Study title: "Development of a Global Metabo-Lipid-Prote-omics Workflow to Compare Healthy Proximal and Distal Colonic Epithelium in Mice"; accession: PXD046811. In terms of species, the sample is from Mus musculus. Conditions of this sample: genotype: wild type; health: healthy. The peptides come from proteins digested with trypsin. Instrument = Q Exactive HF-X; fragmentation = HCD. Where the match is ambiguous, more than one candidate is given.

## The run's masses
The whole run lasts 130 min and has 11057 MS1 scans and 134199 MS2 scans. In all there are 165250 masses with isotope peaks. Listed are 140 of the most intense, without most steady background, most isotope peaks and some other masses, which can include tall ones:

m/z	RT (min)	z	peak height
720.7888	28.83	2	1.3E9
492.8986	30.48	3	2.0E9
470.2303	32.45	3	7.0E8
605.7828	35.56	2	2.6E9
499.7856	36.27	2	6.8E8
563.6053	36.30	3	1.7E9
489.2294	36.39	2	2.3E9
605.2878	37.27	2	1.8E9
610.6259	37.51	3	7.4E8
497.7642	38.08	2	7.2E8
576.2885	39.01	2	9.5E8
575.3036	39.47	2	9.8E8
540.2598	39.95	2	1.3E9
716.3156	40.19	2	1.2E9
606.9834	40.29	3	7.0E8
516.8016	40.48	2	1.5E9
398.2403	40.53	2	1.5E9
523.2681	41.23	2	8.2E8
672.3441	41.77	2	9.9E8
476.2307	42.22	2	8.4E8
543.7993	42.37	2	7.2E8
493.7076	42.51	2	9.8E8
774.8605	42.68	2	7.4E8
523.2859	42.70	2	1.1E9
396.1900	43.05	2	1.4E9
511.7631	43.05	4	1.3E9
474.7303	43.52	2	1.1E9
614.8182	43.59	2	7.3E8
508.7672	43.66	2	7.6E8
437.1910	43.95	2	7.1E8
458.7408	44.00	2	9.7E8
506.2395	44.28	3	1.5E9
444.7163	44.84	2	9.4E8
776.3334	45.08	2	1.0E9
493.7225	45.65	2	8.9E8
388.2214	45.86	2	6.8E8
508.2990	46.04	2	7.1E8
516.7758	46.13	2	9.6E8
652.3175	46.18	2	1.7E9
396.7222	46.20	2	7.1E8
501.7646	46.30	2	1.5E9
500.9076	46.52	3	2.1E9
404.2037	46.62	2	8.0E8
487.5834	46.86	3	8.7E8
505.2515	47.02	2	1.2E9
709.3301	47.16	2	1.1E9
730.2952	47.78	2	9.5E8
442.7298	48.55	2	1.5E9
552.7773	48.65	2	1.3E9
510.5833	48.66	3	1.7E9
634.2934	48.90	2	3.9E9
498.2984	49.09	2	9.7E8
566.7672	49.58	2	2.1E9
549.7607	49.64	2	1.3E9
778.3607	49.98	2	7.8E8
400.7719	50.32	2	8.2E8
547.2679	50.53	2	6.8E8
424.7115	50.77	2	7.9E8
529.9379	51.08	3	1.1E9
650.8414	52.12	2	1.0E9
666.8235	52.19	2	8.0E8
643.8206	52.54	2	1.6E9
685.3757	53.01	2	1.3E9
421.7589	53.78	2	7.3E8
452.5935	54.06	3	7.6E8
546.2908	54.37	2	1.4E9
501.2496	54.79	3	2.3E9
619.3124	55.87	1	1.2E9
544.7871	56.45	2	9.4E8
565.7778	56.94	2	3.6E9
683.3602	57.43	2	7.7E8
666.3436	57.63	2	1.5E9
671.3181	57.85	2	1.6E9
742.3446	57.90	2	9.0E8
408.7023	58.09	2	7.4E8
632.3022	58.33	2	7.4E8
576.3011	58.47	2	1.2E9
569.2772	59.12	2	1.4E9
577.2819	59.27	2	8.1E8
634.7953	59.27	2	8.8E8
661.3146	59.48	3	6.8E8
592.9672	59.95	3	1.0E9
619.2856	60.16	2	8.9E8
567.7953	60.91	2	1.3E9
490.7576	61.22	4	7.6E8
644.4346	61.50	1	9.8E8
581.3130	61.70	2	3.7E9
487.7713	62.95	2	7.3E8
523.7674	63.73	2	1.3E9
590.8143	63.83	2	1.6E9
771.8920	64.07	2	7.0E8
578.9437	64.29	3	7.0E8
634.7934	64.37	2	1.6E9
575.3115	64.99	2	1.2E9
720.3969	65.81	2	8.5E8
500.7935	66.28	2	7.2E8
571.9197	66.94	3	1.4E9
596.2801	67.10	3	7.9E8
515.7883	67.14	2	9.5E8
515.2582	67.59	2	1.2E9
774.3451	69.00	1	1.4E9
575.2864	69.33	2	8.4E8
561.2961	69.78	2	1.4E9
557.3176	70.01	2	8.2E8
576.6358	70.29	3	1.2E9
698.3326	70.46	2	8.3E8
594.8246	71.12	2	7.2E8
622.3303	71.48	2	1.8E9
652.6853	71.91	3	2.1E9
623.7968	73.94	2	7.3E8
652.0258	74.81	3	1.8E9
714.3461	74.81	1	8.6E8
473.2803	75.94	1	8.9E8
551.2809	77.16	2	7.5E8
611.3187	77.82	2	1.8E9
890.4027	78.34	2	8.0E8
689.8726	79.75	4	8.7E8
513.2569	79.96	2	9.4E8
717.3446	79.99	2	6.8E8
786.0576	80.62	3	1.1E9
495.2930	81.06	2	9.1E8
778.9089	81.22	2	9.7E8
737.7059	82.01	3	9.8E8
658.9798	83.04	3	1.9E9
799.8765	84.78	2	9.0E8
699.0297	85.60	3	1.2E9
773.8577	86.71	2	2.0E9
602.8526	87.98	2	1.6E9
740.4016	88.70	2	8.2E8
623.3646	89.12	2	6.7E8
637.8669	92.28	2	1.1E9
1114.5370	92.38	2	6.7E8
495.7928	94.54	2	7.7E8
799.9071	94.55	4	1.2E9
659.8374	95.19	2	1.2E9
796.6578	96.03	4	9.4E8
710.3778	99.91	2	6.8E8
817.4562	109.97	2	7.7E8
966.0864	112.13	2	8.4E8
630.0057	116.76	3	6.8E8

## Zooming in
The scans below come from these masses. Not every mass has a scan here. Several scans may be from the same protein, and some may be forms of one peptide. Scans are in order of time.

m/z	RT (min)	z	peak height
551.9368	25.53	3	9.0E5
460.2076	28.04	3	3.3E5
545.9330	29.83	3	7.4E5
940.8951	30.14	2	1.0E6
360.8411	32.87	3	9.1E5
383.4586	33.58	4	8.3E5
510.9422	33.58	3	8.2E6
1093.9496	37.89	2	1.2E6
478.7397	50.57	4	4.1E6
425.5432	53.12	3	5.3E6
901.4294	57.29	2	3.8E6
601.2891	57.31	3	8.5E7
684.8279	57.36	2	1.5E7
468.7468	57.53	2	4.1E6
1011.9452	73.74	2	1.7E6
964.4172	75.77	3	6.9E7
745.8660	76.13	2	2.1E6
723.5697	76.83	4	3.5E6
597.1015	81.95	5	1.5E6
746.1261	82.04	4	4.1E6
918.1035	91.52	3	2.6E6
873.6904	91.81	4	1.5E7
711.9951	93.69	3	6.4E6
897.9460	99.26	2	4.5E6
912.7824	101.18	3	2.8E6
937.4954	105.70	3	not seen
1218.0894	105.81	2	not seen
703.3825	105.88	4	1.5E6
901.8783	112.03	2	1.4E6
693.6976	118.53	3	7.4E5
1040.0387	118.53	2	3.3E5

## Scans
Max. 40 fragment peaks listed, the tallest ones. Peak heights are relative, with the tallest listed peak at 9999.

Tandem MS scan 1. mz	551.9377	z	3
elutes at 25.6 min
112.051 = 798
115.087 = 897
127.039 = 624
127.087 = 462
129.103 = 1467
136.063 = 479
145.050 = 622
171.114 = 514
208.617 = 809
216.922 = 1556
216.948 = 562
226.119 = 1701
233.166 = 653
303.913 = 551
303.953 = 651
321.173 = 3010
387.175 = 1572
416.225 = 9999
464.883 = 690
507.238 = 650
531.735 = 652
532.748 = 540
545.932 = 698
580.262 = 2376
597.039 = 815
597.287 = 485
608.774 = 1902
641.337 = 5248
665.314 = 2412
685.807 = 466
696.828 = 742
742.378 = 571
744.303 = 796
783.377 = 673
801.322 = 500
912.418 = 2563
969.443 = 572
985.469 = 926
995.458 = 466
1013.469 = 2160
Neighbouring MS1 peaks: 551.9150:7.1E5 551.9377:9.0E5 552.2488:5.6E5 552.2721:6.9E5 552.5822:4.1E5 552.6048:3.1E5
Interpretation: SGGPRPSGSETPQPSGR - very likely, 90%
What each peak is: 416.225 -> y4+ | 208.617 -> y4++ | 641.337 -> y6+ | 321.173 -> y6++ | 742.378 -> y7+ | 783.377 -> b9+ | 912.418 -> b10+ | 1013.469 -> b11+ | 507.238 -> b11++ | 995.458 -> b11-H2O+ | 985.469 -> a11+ | 545.932 -> p-H2O+++ | 226.119 -> int PQ

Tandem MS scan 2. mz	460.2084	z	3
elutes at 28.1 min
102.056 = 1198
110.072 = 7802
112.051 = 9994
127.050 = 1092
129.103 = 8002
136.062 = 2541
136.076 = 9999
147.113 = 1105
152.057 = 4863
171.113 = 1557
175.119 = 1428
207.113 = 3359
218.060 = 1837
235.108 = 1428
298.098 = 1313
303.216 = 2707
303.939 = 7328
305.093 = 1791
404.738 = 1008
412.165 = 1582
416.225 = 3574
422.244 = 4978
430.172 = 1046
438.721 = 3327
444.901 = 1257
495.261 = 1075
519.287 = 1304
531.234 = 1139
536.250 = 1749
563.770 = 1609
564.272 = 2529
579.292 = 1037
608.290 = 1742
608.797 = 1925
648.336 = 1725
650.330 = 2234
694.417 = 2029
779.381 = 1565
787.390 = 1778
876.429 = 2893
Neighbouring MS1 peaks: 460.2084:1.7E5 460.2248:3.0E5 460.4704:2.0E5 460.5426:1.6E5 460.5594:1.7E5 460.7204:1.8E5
Interpretation: C(cam)GSPTPMETDKR - near certain, 99%
What each peak is: 175.119 -> y1+ | 303.216 -> y2+ | 519.287 -> y4+ | 648.336 -> y5+ | 779.381 -> y6+ | 876.429 -> y7+ | 438.721 -> y7++ | 218.060 -> b2+ | 305.093 -> b3+ | 102.056 -> imm E

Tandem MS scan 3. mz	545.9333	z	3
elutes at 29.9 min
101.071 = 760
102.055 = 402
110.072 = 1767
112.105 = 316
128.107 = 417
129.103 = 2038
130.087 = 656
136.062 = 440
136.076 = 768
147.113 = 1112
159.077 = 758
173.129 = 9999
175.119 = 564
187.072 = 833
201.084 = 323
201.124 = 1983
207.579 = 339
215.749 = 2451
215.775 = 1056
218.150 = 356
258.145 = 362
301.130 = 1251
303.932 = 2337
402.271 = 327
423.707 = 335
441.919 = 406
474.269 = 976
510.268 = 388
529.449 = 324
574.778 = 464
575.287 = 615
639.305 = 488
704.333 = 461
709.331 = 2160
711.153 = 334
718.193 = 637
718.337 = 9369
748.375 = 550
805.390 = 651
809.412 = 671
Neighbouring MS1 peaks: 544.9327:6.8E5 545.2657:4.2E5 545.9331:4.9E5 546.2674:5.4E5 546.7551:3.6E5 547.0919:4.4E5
Interpretation: SIGTEERDGPTGTSTK - very likely, 90%
What each peak is: 147.113 -> y1+ | 748.375 -> y8+ | 510.268 -> y10++ | 574.778 -> y11++ | 639.305 -> y12++ | 718.337 -> y14++ | 201.124 -> b2+ | 258.145 -> b3+ | 129.103 -> y1-H2O+ | 130.087 -> y1-NH3+ | 709.331 -> y14-H2O++ | 173.129 -> a2+ | 159.077 -> int GT | 102.055 -> imm E

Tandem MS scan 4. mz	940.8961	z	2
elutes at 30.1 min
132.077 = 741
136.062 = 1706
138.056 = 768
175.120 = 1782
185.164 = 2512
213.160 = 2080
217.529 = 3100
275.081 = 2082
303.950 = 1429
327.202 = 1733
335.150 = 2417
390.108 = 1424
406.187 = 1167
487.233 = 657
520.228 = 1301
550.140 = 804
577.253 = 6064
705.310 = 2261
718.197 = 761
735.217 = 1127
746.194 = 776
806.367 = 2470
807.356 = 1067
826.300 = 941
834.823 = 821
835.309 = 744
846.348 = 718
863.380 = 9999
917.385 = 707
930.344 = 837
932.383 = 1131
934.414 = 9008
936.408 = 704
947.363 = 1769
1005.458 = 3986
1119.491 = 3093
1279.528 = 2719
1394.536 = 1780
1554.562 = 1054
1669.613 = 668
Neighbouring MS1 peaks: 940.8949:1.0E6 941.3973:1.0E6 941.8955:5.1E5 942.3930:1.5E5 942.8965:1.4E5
Interpretation: IVNC(cam)DC(cam)NAAGTQGNAC(cam)R - near certain, 99%
What each peak is: 175.120 -> y1+ | 335.150 -> y2+ | 406.187 -> y3+ | 520.228 -> y4+ | 577.253 -> y5+ | 705.310 -> y6+ | 806.367 -> y7+ | 863.380 -> y8+ | 934.414 -> y9+ | 1005.458 -> y10+ | 1119.491 -> y11+ | 1279.528 -> y12+ | 1394.536 -> y13+ | 1554.562 -> y14+ | 834.823 -> y15++ | 213.160 -> b2+ | 327.202 -> b3+ | 487.233 -> b4+ | 947.363 -> b8+ | 846.348 -> y8-NH3+ | 917.385 -> y9-NH3+ | 826.300 -> y15-NH3++ | 930.344 -> b8-NH3+ | 185.164 -> a2+ | 932.383 -> p-NH3++ | 275.081 -> int NC(cam) | 390.108 -> int NC(cam)D | 550.140 -> int NC(cam)DC(cam)

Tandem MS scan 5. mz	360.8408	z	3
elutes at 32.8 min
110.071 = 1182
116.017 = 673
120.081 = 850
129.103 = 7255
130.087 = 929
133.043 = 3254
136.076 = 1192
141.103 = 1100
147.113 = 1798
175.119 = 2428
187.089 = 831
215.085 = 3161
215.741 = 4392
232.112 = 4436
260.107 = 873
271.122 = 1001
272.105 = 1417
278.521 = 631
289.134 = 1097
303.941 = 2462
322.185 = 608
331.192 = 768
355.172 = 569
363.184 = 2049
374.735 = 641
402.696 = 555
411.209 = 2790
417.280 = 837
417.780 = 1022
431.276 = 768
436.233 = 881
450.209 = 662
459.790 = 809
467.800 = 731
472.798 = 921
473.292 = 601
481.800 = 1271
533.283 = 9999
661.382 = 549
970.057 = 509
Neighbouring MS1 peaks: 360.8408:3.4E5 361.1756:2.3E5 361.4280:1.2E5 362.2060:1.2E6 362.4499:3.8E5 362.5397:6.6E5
Interpretation: C(cam)VC(cam)KPNFR - near certain, 99%
What each peak is: 175.119 -> y1+ | 322.185 -> y2+ | 436.233 -> y3+ | 533.283 -> y4+ | 661.382 -> y5+ | 331.192 -> y5++ | 411.209 -> y6++ | 260.107 -> b2+ | 402.696 -> y6-NH3++ | 133.043 -> a1+ | 232.112 -> a2+ | 355.172 -> p-NH3+++ | 289.134 -> int C(cam)K | 120.081 -> imm F

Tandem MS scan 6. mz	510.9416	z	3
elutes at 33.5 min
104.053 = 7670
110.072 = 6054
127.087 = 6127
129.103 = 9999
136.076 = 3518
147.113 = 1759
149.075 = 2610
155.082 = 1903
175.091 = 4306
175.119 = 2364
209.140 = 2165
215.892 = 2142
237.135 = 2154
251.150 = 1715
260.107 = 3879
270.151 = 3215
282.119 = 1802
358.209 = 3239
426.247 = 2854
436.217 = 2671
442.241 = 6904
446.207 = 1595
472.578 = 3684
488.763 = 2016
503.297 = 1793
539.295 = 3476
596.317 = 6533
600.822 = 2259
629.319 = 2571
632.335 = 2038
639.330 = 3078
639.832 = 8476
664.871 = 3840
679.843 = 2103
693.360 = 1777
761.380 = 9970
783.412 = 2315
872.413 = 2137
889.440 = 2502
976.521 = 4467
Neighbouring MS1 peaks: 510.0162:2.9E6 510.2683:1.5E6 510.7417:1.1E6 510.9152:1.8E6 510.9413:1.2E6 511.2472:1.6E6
Interpretation: AMKDIHYSVKPNK - very likely, 90%
What each peak is: 147.113 -> y1+ | 358.209 -> y3+ | 600.822 -> y10++ | 664.871 -> y11++ | 446.207 -> b4+ | 129.103 -> y1-H2O+ | 175.091 -> a2+ | 104.053 -> imm M | 110.072 -> imm H | 136.076 -> imm Y

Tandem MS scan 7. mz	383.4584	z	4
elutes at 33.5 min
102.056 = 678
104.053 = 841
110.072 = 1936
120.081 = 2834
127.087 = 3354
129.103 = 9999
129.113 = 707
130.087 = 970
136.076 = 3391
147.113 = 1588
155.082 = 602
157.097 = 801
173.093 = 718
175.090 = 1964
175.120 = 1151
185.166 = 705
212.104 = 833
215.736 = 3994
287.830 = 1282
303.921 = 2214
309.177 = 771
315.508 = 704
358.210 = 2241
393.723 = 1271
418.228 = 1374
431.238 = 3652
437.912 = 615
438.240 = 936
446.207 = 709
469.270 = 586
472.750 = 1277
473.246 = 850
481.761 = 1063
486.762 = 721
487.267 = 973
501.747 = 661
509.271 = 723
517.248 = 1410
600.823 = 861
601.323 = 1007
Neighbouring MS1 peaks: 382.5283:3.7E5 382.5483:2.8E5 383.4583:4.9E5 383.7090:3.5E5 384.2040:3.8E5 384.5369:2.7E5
Same neutral mass as scan 6, in a different charge state and at about the same time. The peaks in common include that scan's b4+, y1+, y3+ and y10++.
Interpretation: AMKDIHYSVKPNK - near certain, 99%
What each peak is: 147.113 -> y1+ | 358.210 -> y3+ | 486.762 -> y8++ | 600.823 -> y10++ | 487.267 -> y12+++ | 446.207 -> b4+ | 129.103 -> y1-H2O+ | 130.087 -> y1-NH3+ | 175.090 -> a2+ | 104.053 -> imm M | 110.072 -> imm H | 136.076 -> imm Y | 601.323 -> y10++ 13C

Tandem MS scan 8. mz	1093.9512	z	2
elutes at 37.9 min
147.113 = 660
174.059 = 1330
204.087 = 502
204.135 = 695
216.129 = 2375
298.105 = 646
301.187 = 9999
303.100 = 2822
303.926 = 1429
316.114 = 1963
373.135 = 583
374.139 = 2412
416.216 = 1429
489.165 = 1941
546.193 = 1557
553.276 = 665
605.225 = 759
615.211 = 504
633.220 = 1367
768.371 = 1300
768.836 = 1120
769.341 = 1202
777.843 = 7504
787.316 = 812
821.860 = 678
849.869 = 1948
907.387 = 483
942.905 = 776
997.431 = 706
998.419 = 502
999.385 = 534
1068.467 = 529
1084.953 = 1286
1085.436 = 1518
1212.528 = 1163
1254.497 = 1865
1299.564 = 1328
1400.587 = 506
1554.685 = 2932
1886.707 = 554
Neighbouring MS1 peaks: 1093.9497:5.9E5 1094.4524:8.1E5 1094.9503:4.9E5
Interpretation: (carb)-MEANGSPGTSGSANDSQHDPGK - very likely, 85%
What each peak is: 147.113 -> y1+ | 204.135 -> y2+ | 301.187 -> y3+ | 416.216 -> y4+ | 553.276 -> y5+ | 768.371 -> y7+ | 997.431 -> y9+ | 1068.467 -> y10+ | 1212.528 -> y12+ | 1299.564 -> y13+ | 1400.587 -> y14+ | 1554.685 -> y16+ | 777.843 -> y16++ | 849.869 -> y18++ | 546.193 -> b5+ | 633.220 -> b6+ | 787.316 -> b8+ | 1886.707 -> b19+ | 768.836 -> y16-H2O++ | 769.341 -> y16-NH3++ | 998.419 -> y21-NH3++ | 615.211 -> b6-H2O+ | 1084.953 -> p-H2O++ | 1085.436 -> p-NH3++

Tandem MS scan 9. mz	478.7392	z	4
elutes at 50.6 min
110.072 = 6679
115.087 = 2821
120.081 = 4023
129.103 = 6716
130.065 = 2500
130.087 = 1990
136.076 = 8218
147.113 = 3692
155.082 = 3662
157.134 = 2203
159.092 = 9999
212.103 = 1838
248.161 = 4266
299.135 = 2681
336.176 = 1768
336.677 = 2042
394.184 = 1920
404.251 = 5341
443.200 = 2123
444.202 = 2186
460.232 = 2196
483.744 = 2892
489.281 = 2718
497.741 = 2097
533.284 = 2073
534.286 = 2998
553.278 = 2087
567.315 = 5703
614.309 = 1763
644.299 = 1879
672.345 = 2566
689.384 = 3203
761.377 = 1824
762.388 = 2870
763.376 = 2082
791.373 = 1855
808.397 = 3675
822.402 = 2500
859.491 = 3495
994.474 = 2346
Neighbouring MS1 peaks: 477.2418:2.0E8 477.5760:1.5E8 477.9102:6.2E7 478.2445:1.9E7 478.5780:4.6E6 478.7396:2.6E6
Interpretation: KGVHAEEGWPNS(-h2o)AYGVTK - long shot, 35%
What each peak is: 147.113 -> y1+ | 248.161 -> y2+ | 404.251 -> y4+ | 567.315 -> y5+ | 808.397 -> b8+ | 994.474 -> b9+ | 497.741 -> b9++ | 129.103 -> y1-H2O+ | 130.087 -> y1-NH3+ | 791.373 -> b8-NH3+ | 212.103 -> int PN | 110.072 -> imm H | 136.076 -> imm Y | 159.092 -> imm W

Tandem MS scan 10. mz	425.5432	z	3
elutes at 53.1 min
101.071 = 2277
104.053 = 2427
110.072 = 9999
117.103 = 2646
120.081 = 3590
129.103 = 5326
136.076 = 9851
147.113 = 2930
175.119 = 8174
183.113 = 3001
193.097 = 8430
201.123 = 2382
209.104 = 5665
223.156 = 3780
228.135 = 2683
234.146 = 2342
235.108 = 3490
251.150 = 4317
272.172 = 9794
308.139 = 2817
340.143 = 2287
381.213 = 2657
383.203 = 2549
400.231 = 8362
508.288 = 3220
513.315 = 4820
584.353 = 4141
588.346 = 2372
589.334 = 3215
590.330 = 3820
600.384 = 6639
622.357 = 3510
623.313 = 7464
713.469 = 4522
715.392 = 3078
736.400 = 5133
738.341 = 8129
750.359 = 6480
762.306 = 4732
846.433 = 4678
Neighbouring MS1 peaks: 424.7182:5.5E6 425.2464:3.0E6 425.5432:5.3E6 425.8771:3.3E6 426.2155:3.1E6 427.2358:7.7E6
Interpretation: GYAHMMAIQPR - near certain, 99%
What each peak is: 175.119 -> y1+ | 272.172 -> y2+ | 400.231 -> y3+ | 513.315 -> y4+ | 584.353 -> y5+ | 715.392 -> y6+ | 846.433 -> y7+ | 762.306 -> b7+ | 383.203 -> y3-NH3+ | 193.097 -> a2+ | 209.104 -> int AH | 235.108 -> int YA | 340.143 -> int AHM | 101.071 -> imm Q | 104.053 -> imm M | 110.072 -> imm H | 136.076 -> imm Y

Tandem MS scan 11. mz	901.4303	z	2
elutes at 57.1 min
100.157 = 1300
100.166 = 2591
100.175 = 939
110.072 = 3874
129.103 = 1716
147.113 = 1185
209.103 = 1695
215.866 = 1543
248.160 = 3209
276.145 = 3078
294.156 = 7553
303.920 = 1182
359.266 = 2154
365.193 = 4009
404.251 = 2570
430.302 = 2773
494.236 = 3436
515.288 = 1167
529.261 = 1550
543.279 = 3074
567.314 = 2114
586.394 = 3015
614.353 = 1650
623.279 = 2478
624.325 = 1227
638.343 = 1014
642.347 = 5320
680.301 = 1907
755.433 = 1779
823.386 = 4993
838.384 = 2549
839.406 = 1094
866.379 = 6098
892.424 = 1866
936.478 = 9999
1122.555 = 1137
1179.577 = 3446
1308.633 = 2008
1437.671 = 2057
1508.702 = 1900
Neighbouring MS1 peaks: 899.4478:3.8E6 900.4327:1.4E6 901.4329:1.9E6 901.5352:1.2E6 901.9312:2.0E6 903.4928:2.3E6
Interpretation: GVHAEEGWPNSAYGVTK - near certain, 99%
What each peak is: 147.113 -> y1+ | 248.160 -> y2+ | 404.251 -> y4+ | 567.314 -> y5+ | 936.478 -> y9+ | 1122.555 -> y10+ | 1179.577 -> y11+ | 1308.633 -> y12+ | 1437.671 -> y13+ | 1508.702 -> y14+ | 823.386 -> y15++ | 294.156 -> b3+ | 365.193 -> b4+ | 494.236 -> b5+ | 623.279 -> b6+ | 680.301 -> b7+ | 866.379 -> b8+ | 276.145 -> b3-H2O+ | 129.103 -> a2+ | 838.384 -> a8+ | 892.424 -> p-H2O++ | 209.103 -> int HA | 110.072 -> imm H

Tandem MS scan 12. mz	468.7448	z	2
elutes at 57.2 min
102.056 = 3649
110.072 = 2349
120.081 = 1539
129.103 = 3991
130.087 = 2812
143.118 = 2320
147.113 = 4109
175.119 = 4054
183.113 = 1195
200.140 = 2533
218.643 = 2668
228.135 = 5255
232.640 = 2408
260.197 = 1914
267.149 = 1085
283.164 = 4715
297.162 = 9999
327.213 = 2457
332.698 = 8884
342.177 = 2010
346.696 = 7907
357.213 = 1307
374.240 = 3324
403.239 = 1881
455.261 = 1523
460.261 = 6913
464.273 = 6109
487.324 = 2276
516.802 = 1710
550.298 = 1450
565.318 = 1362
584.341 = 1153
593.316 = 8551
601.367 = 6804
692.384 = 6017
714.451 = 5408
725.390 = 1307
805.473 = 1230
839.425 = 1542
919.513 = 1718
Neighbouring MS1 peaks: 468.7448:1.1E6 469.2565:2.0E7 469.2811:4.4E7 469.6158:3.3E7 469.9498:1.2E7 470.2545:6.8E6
Interpretation: PNSAYGVTK - likely, 75%
What each peak is: 147.113 -> y1+ | 725.390 -> y7+ | 839.425 -> y8+ | 129.103 -> y1-H2O+ | 130.087 -> y1-NH3+ | 550.298 -> y5-NH3+

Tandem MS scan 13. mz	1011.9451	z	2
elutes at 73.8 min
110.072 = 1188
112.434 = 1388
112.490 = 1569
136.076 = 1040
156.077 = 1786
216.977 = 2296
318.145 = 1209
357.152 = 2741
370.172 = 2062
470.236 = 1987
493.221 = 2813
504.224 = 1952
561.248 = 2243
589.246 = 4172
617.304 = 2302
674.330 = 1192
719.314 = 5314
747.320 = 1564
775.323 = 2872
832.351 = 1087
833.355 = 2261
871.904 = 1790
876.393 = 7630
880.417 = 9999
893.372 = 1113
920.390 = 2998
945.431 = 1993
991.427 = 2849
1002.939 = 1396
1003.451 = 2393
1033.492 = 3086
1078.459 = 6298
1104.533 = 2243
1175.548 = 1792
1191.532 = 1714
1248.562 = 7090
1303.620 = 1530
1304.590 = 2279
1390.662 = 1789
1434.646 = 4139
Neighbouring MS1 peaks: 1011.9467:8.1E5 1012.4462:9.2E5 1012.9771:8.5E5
Interpretation: C(pyrocam)KPGYWGLSASNPEGC(cam)TR - likely, 75%
What each peak is: 493.221 -> y4+ | 719.314 -> y6+ | 833.355 -> y7+ | 920.390 -> y8+ | 991.427 -> y9+ | 1078.459 -> y10+ | 1191.532 -> y11+ | 1248.562 -> y12+ | 1434.646 -> y13+ | 876.393 -> y16++ | 589.246 -> b5+ | 775.323 -> b6+ | 832.351 -> b7+ | 945.431 -> b8+ | 1304.590 -> b12+ | 561.248 -> a5+ | 1002.939 -> p-H2O++ | 318.145 -> int PGY | 370.172 -> int ASNP | 504.224 -> int PGYW | 674.330 -> int PGYWGL | 136.076 -> imm Y

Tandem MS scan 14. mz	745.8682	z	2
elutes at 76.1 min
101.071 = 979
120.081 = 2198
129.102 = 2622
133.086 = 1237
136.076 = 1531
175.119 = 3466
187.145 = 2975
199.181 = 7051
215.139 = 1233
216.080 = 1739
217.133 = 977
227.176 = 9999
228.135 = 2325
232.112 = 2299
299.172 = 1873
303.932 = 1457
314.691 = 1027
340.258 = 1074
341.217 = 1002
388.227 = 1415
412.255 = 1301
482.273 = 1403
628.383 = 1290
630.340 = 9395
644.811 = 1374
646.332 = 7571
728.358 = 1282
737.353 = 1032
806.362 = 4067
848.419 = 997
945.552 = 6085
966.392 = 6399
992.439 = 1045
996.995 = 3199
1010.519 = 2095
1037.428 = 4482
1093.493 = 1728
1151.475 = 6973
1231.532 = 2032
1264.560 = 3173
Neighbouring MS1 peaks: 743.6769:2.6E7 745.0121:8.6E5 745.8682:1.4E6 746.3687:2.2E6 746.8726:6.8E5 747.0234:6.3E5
Interpretation: ILLNAC(cam)C(cam)PGW(diox)VR - very likely, 85%
What each peak is: 175.119 -> y1+ | 646.332 -> y5+ | 806.362 -> y6+ | 966.392 -> y7+ | 1037.428 -> y8+ | 1151.475 -> y9+ | 1264.560 -> y10+ | 227.176 -> b2+ | 340.258 -> b3+ | 199.181 -> a2+ | 737.353 -> p-NH3++ | 228.135 -> int LN | 299.172 -> int LNA | 341.217 -> int LLN | 412.255 -> int LLNA

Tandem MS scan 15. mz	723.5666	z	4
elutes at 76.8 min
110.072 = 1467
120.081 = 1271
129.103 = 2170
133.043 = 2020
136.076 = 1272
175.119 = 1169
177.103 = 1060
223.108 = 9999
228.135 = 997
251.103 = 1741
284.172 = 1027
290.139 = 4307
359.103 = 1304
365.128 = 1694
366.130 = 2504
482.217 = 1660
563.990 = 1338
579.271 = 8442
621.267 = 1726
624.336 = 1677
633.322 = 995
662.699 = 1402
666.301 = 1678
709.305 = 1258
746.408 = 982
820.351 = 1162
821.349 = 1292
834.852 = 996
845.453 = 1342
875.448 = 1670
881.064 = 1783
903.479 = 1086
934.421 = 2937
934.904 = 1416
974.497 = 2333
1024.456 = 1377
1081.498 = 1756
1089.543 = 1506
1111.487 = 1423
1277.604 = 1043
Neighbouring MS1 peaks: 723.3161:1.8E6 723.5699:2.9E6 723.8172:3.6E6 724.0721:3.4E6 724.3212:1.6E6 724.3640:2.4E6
Interpretation: SYDFISHC(cam)ATQGYHISPSSSSPFC(cam)R - very likely, 90%
What each peak is: 175.119 -> y1+ | 482.217 -> y3+ | 579.271 -> y4+ | 290.139 -> y4++ | 666.301 -> y5+ | 1024.456 -> y9+ | 1111.487 -> y10+ | 881.064 -> y23+++ | 251.103 -> b2+ | 366.130 -> b3+ | 223.108 -> a2+ | 110.072 -> imm H | 120.081 -> imm F | 133.043 -> imm C(cam) | 136.076 -> imm Y
Probably co-isolated: VAGMDVELTVEER (2+, m/z 724.36): 228.135 -> b3+ | 633.322 -> y5+ | 746.408 -> y6+ | 875.448 -> y7+ | 1089.543 -> y9+ | 1277.604 -> y11+

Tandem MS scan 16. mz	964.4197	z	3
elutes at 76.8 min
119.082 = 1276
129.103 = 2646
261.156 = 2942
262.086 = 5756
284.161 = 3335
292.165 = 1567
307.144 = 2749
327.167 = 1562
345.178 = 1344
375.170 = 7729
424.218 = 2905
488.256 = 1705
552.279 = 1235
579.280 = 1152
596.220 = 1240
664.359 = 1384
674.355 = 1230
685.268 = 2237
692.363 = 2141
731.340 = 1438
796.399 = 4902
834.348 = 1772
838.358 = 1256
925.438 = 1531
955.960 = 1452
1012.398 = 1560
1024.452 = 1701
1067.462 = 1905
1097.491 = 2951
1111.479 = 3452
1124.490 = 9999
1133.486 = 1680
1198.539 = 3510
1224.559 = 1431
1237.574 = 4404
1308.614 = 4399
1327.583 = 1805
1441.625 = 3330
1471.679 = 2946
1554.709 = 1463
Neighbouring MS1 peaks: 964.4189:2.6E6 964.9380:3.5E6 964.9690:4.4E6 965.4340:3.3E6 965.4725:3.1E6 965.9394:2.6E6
Interpretation: SYDFISHC(cam)ATQGYHISPSSSSPFC(cam)R - toss-up, 60%
What each peak is: 1024.452 -> y9+ | 1111.479 -> y10+ | 1224.559 -> y11+ | 1133.486 -> y20++ | 834.348 -> b14++ | 1124.490 -> y20-H2O++
Probably co-isolated: TC(cam)LLNETGDEPFQYKN (2+, m/z 964.93): 261.156 -> y2+ | 262.086 -> b2+ | 375.170 -> b3+ | 424.218 -> y3+ | 488.256 -> b4+ | 552.279 -> y4+ | 731.340 -> b6+ | 796.399 -> y6+ | 925.438 -> y7+ | 1097.491 -> y9+ | 1198.539 -> y10+ | 1327.583 -> y11+ | 1441.625 -> y12+ | 1554.709 -> y13+

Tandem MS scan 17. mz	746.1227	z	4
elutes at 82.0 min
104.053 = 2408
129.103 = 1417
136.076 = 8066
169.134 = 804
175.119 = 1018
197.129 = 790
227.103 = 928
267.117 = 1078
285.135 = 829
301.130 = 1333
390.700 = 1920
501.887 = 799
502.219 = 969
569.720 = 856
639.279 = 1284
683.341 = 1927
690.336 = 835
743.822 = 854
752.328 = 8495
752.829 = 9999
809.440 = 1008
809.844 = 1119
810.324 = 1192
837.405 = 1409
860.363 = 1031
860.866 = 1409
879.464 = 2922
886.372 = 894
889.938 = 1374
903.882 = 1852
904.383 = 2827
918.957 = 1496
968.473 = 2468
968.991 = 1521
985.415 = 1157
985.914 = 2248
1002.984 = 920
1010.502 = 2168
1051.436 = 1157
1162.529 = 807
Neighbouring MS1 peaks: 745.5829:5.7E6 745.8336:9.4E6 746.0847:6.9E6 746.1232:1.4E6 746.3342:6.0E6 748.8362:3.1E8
Interpretation: FHIQSPVPAPEPGKNTGDHFVLYMGSR - toss-up, 60%
What each peak is: 175.119 -> y1+ | 889.938 -> y16++ | 1002.984 -> y18++ | 285.135 -> b2+ | 809.440 -> b7+ | 879.464 -> b17++ | 104.053 -> imm M | 136.076 -> imm Y

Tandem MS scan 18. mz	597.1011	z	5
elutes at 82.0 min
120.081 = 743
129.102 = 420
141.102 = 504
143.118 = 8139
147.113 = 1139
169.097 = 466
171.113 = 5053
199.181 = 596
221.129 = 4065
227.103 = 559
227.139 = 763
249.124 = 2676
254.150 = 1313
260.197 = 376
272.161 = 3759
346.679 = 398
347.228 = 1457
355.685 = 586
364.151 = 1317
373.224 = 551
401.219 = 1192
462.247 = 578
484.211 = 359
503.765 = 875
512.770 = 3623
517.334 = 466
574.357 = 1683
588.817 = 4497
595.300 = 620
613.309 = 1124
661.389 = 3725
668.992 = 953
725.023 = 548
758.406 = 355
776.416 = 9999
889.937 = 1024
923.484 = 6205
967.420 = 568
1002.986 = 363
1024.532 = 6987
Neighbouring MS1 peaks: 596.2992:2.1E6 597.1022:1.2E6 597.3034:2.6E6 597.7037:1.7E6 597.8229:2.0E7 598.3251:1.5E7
Interpretation: FHIQSPVPAPEPGKNTGDHFVLYMGSR - toss-up, 60%
What each peak is: 889.937 -> y16++ | 1002.986 -> y18++ | 668.992 -> y18+++ | 725.023 -> y20+++ | 613.309 -> b5+ | 355.685 -> b6++ | 595.300 -> b5-H2O+ | 346.679 -> b6-H2O++ | 120.081 -> imm F

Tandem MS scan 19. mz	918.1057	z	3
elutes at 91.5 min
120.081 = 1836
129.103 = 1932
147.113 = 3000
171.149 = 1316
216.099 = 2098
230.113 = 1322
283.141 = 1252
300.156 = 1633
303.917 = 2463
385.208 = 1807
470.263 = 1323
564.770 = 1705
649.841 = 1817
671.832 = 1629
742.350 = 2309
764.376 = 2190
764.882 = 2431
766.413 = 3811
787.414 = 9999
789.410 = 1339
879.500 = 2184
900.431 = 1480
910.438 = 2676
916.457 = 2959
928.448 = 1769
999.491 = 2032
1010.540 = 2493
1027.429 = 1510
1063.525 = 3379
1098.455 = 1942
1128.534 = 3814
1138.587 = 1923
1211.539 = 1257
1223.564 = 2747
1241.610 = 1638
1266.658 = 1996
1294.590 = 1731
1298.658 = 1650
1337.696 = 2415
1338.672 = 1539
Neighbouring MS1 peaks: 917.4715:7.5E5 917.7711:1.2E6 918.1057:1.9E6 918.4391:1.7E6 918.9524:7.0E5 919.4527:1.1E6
Interpretation: KNQLAAQIQEAQAM(ox)LAMDTSETSEK - toss-up, 60%
What each peak is: 147.113 -> y1+ | 1027.429 -> y9+ | 1098.455 -> y10+ | 1211.539 -> y11+ | 129.103 -> y1-H2O+ | 1294.590 -> b24-H2O++
Probably co-isolated: VVGELAQQMIGYNLATK (2+, m/z 917.99): 385.208 -> b4+ | 766.413 -> y7+ | 879.500 -> y8+ | 1010.540 -> y9+ | 1138.587 -> y10+ | 1266.658 -> y11+ | 1337.696 -> y12+

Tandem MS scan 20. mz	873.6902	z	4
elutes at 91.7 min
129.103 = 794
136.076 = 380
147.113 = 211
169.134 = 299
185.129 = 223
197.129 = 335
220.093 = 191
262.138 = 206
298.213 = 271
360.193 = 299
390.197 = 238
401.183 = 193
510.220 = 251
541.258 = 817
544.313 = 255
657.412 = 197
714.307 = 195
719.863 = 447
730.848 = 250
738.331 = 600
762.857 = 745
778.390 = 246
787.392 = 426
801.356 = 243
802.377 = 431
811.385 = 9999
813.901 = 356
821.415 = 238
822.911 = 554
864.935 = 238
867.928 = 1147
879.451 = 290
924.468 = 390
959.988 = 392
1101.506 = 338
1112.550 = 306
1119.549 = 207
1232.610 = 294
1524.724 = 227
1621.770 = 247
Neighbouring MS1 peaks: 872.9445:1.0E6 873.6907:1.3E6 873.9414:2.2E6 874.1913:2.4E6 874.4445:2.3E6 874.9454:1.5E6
Interpretation: ATKSPEEGAETPVYLALLPPDAEGPHGQFVQDK - very likely, 90%
What each peak is: 147.113 -> y1+ | 262.138 -> y2+ | 390.197 -> y3+ | 821.415 -> y7+ | 1112.550 -> y10+ | 762.857 -> y14++ | 1621.770 -> y15+ | 811.385 -> y15++ | 541.258 -> y15+++ | 867.928 -> y16++ | 924.468 -> y17++ | 959.988 -> y18++ | 1101.506 -> b11+ | 730.848 -> b14++ | 787.392 -> b15++ | 822.911 -> b16++ | 879.451 -> b17++ | 129.103 -> y1-H2O+ | 802.377 -> y15-H2O++ | 778.390 -> b15-H2O++ | 813.901 -> b16-H2O++ | 169.134 -> int PV-CO | 185.129 -> int LA | 197.129 -> int PV | 298.213 -> int LAL | 360.193 -> int PVY | 510.220 -> int PPDAE | 544.313 -> int PVYLA | 136.076 -> imm Y

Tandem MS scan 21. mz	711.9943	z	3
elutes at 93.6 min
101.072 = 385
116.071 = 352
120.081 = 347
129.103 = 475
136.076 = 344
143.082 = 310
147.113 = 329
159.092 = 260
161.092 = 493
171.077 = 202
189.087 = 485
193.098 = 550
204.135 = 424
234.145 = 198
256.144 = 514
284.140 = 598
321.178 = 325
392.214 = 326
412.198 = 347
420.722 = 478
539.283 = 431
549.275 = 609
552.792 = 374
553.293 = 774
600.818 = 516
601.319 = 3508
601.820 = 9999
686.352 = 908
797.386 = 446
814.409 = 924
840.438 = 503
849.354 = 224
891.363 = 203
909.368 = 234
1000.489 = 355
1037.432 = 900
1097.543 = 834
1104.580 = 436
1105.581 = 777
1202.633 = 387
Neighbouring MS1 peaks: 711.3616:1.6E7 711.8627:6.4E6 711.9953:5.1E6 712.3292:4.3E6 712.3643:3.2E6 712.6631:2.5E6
Interpretation: STDFGHTYQPWQFFASSK - near certain, 99%
What each peak is: 147.113 -> y1+ | 234.145 -> y2+ | 321.178 -> y3+ | 161.092 -> y3++ | 392.214 -> y4+ | 539.283 -> y5+ | 686.352 -> y6+ | 814.409 -> y7+ | 1000.489 -> y8+ | 1097.543 -> y9+ | 549.275 -> y9++ | 189.087 -> b2+ | 909.368 -> b8+ | 1037.432 -> b9+ | 129.103 -> y1-H2O+ | 797.386 -> y7-NH3+ | 171.077 -> b2-H2O+ | 891.363 -> b8-H2O+ | 412.198 -> int QPW | 101.072 -> imm Q | 120.081 -> imm F | 136.076 -> imm Y | 159.092 -> imm W

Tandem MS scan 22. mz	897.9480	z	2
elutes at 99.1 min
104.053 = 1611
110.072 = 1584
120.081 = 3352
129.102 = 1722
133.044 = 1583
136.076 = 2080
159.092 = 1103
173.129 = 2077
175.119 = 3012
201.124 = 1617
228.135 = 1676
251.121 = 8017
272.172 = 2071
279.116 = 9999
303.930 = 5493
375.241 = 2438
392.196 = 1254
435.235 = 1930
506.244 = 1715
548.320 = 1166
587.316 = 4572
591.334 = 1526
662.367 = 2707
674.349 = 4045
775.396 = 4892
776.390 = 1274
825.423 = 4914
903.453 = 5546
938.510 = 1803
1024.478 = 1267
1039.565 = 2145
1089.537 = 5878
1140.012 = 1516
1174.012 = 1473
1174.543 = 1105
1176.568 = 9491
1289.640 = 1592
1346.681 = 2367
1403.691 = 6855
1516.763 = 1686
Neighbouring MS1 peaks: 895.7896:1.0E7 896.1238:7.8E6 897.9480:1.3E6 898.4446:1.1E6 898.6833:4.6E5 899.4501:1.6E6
Interpretation: MFIGGLSWQTSPDSLR - near certain, 99%
What each peak is: 175.119 -> y1+ | 375.241 -> y3+ | 587.316 -> y5+ | 674.349 -> y6+ | 775.396 -> y7+ | 903.453 -> y8+ | 1089.537 -> y9+ | 1176.568 -> y10+ | 1289.640 -> y11+ | 1346.681 -> y12+ | 1403.691 -> y13+ | 1516.763 -> y14+ | 279.116 -> b2+ | 392.196 -> b3+ | 506.244 -> b5+ | 251.121 -> a2+ | 228.135 -> int IGG | 104.053 -> imm M | 120.081 -> imm F | 159.092 -> imm W
Probably co-isolated: SLDDVEYKPWQYHAVTDTEC(cam)LTLYNIYPR (4+, m/z 898.18): 201.124 -> b2+ | 272.172 -> y2+ | 435.235 -> y3+ | 548.320 -> y4+ | 662.367 -> y5+ | 825.423 -> y6+ | 938.510 -> y7+ | 1039.565 -> y8+

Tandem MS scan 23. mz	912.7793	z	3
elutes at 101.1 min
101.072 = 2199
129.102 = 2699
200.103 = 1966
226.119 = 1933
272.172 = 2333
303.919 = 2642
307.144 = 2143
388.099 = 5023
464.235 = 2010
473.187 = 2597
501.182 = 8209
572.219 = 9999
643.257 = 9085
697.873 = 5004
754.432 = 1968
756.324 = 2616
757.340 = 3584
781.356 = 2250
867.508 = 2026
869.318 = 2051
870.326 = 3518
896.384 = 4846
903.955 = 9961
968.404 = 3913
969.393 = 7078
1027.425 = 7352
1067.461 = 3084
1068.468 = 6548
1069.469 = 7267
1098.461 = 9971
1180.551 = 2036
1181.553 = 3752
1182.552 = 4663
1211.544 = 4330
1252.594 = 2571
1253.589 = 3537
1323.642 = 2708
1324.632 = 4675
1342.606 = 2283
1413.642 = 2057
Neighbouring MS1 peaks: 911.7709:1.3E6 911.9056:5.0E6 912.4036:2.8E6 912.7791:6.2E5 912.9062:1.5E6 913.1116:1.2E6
Interpretation: KNQLAAQIQEAQAMLAMDTSETSEK - very likely, 90%
What each peak is: 464.235 -> y4+ | 781.356 -> y7+ | 896.384 -> y8+ | 1027.425 -> y9+ | 1098.461 -> y10+ | 1211.544 -> y11+ | 867.508 -> b8+ | 697.873 -> b13++ | 129.102 -> y1-H2O+ | 226.119 -> b2-NH3+ | 101.072 -> imm Q

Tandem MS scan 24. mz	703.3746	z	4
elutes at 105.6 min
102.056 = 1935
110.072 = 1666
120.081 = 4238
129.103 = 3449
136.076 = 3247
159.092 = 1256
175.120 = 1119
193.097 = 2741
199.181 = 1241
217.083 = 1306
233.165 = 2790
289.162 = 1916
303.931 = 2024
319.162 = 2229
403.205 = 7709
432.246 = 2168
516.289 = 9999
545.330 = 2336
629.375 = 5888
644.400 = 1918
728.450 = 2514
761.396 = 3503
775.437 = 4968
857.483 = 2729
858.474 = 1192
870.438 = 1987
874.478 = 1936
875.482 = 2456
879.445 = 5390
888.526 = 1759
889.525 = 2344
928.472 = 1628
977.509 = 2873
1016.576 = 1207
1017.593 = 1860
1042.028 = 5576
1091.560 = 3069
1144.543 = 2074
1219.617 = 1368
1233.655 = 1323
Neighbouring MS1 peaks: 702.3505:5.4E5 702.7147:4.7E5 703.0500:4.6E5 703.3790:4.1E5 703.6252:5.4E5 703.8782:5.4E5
Interpretation: YAFLLHGYQPVHPSFPVEVLINGGR - very likely, 90%
What each peak is: 175.120 -> y1+ | 289.162 -> y3+ | 403.205 -> y4+ | 516.289 -> y5+ | 629.375 -> y6+ | 857.483 -> y8+ | 879.445 -> b15++ | 977.509 -> b17++ | 1042.028 -> b18++ | 1091.560 -> b19++ | 870.438 -> b15-H2O++ | 102.056 -> imm E | 110.072 -> imm H | 120.081 -> imm F | 136.076 -> imm Y
Probably co-isolated: KFVGGSGQISEQIMVLLGDK (3+, m/z 702.71): 319.162 -> y3+ | 432.246 -> y4+ | 545.330 -> y5+ | 644.400 -> y6+ | 761.396 -> b8+ | 775.437 -> y7+ | 874.478 -> b9+ | 888.526 -> y8+ | 1016.576 -> y9+

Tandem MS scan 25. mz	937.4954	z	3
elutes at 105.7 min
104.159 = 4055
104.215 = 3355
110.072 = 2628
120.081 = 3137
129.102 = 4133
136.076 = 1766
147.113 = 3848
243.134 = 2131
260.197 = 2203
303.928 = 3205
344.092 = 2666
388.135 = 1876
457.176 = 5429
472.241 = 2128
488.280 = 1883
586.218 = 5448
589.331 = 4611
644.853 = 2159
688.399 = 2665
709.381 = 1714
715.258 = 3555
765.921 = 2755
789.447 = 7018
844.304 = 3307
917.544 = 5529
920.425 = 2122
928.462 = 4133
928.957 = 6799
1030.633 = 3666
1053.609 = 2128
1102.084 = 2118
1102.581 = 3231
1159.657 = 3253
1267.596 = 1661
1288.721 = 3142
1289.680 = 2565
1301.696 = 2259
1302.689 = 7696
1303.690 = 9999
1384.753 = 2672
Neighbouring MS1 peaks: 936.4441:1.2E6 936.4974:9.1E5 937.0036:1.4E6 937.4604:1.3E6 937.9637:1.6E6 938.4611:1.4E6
Interpretation: YAFLLHGYQPVHPSFPVEVLINGGR - toss-up, 60%
What each peak is: 1053.609 -> y10+ | 1384.753 -> y13+ | 1102.084 -> y20++ | 1289.680 -> b11+ | 110.072 -> imm H | 120.081 -> imm F | 136.076 -> imm Y | 1102.581 -> y20++ 13C

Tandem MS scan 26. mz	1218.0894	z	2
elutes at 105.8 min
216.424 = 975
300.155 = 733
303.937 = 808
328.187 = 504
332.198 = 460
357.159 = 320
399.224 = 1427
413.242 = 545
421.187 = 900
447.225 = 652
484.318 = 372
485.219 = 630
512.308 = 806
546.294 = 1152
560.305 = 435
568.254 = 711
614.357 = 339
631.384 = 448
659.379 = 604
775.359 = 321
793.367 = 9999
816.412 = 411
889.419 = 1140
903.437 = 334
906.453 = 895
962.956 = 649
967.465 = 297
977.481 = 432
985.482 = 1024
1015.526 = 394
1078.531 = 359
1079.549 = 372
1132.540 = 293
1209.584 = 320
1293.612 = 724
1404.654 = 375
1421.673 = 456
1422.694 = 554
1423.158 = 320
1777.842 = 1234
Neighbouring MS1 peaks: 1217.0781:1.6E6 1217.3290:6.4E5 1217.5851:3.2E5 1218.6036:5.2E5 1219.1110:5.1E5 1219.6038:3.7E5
Interpretation: MFIGGLSWQTSPDSLRDYFSK - toss-up, 60%
What each peak is: 1015.526 -> y8+ | 985.482 -> y17-NH3++ | 1209.584 -> p-NH3++

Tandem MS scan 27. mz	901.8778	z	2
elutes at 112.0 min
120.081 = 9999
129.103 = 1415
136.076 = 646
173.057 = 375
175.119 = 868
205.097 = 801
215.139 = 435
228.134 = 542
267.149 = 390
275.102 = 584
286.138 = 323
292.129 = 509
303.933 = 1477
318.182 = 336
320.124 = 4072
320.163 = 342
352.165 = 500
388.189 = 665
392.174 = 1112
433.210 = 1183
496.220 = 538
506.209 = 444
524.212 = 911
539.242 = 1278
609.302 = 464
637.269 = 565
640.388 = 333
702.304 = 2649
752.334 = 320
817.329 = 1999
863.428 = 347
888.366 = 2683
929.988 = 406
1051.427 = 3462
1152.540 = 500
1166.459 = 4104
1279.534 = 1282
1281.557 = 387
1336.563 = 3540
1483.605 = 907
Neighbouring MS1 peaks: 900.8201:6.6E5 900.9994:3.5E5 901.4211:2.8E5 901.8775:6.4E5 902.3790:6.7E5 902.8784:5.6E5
Interpretation: DGFFGLDYADYFGC(cam)R - near certain, 99%
What each peak is: 175.119 -> y1+ | 392.174 -> y3+ | 539.242 -> y4+ | 702.304 -> y5+ | 817.329 -> y6+ | 888.366 -> y7+ | 1051.427 -> y8+ | 1166.459 -> y9+ | 1279.534 -> y10+ | 1336.563 -> y11+ | 1483.605 -> y12+ | 173.057 -> b2+ | 320.124 -> b3+ | 524.212 -> b5+ | 752.334 -> b7+ | 506.209 -> b5-H2O+ | 292.129 -> a3+ | 496.220 -> a5+ | 205.097 -> int GF | 286.138 -> int GLD | 318.182 -> int FGL | 352.165 -> int GFF | 433.210 -> int FGLD | 120.081 -> imm F | 136.076 -> imm Y

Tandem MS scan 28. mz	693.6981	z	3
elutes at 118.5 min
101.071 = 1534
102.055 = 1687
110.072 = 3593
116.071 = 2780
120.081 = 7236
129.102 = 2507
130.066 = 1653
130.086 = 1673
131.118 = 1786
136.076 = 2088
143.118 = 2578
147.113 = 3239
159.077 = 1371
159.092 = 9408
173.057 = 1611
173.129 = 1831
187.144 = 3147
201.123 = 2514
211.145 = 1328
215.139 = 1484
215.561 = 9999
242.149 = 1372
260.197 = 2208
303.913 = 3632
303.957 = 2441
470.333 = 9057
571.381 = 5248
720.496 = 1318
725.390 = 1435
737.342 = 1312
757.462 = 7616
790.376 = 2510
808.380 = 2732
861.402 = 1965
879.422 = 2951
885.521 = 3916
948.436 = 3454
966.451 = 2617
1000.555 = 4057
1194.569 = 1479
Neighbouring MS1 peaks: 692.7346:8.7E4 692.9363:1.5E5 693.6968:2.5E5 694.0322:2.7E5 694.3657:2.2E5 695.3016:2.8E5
Interpretation: EDLEHLAASLDGAWTPLLK - near certain, 99%
What each peak is: 147.113 -> y1+ | 260.197 -> y2+ | 187.144 -> y3++ | 470.333 -> y4+ | 571.381 -> y5+ | 757.462 -> y6+ | 885.521 -> y8+ | 1000.555 -> y9+ | 737.342 -> b6+ | 808.380 -> b7+ | 879.422 -> b8+ | 966.451 -> b9+ | 1194.569 -> b11+ | 129.102 -> y1-H2O+ | 130.086 -> y1-NH3+ | 790.376 -> b7-H2O+ | 861.402 -> b8-H2O+ | 948.436 -> b9-H2O+ | 102.055 -> a1+ | 159.077 -> int AS | 173.057 -> int DG | 173.129 -> int SL-CO | 201.123 -> int SL | 211.145 -> int PL | 110.072 -> imm H | 159.092 -> imm W

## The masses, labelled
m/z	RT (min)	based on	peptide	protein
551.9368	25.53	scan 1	SGGPRPSGSETPQPSGR	Itpkb
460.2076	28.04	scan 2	C(cam)GSPTPMETDKR	Itpkb
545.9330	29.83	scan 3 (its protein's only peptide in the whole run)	SIGTEERDGPTGTSTK	Caskin2 (rests on one peptide)
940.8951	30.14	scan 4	IVNC(cam)DC(cam)NAAGTQGNAC(cam)R	Lama5
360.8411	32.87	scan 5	C(cam)VC(cam)KPNFR	Lama5
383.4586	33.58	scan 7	AMKDIHYSVKPNK	Sbds
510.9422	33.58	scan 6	AMKDIHYSVKPNK	Sbds
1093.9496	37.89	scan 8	(carb)-MEANGSPGTSGSANDSQHDPGK	Msi2
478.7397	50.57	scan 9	KGVHAEEGWPNS(-h2o)AYGVTK (only a guess)	Cbr1, if the peptide is right
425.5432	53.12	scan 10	GYAHMMAIQPR	Lama5
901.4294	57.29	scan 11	GVHAEEGWPNSAYGVTK	Cbr1
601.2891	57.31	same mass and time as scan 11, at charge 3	GVHAEEGWPNSAYGVTK	Cbr1
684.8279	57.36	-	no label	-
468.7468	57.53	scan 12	PNSAYGVTK (uncertain)	Cbr1, if the peptide is right
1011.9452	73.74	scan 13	C(pyrocam)KPGYWGLSASNPEGC(cam)TR (uncertain)	Lama5, if the peptide is right
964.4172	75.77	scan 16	SYDFISHC(cam)ATQGYHISPSSSSPFC(cam)R (uncertain)	Lama5, if the peptide is right
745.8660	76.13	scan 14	ILLNAC(cam)C(cam)PGW(diox)VR	Cbr1
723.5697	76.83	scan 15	SYDFISHC(cam)ATQGYHISPSSSSPFC(cam)R	Lama5
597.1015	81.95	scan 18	FHIQSPVPAPEPGKNTGDHFVLYMGSR (uncertain)	Lama5, if the peptide is right
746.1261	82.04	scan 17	FHIQSPVPAPEPGKNTGDHFVLYMGSR (uncertain)	Lama5, if the peptide is right
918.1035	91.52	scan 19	KNQLAAQIQEAQAM(ox)LAMDTSETSEK (uncertain)	Lama5, if the peptide is right
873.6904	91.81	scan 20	ATKSPEEGAETPVYLALLPPDAEGPHGQFVQDK	Cbr1
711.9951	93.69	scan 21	STDFGHTYQPWQFFASSK	Lama5
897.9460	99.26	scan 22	MFIGGLSWQTSPDSLR	Msi2
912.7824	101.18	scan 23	KNQLAAQIQEAQAMLAMDTSETSEK	Lama5
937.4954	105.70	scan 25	YAFLLHGYQPVHPSFPVEVLINGGR (uncertain)	Lama5, if the peptide is right
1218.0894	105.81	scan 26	MFIGGLSWQTSPDSLRDYFSK (uncertain)	Msi2, if the peptide is right
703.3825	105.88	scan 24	YAFLLHGYQPVHPSFPVEVLINGGR	Lama5
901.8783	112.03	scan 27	DGFFGLDYADYFGC(cam)R	Lama5
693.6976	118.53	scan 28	EDLEHLAASLDGAWTPLLK	Lama5
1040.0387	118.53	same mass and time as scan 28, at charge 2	EDLEHLAASLDGAWTPLLK	Lama5

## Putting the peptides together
- Scans 1 and 2: 2 peptides of Kinase (Itpkb, B2RXC2). These scans cover residues 22-38 and 272-283 of its 942 residues.
- Scans 4, 5, 10, 15, 21, 23, 24, 27 and 28: 9 peptides of Laminin subunit alpha-5 (Lama5, Q61001). These scans cover residues 180-197, 497-513, 521-528, 818-832, 910-920, 1304-1328, 1402-1426, 2454-2472 and 2606-2630 of its 3718 residues. Scans 13, 16, 17, 18, 19 and 25 may belong here too.
- Scans 8 and 22: 2 peptides of RNA-binding protein Musashi homolog 2 (Msi2, Q920Q6). These scans cover residues 1-38 of its 346 residues. Scan 26 may belong here too.
- Scans 11, 14 and 20: 3 peptides of Carbonyl reductase [NADPH] 1 (Cbr1, P48758). These scans cover residues 182-198, 221-232 and 240-272 of its 277 residues. Scans 9 and 12 may belong here too.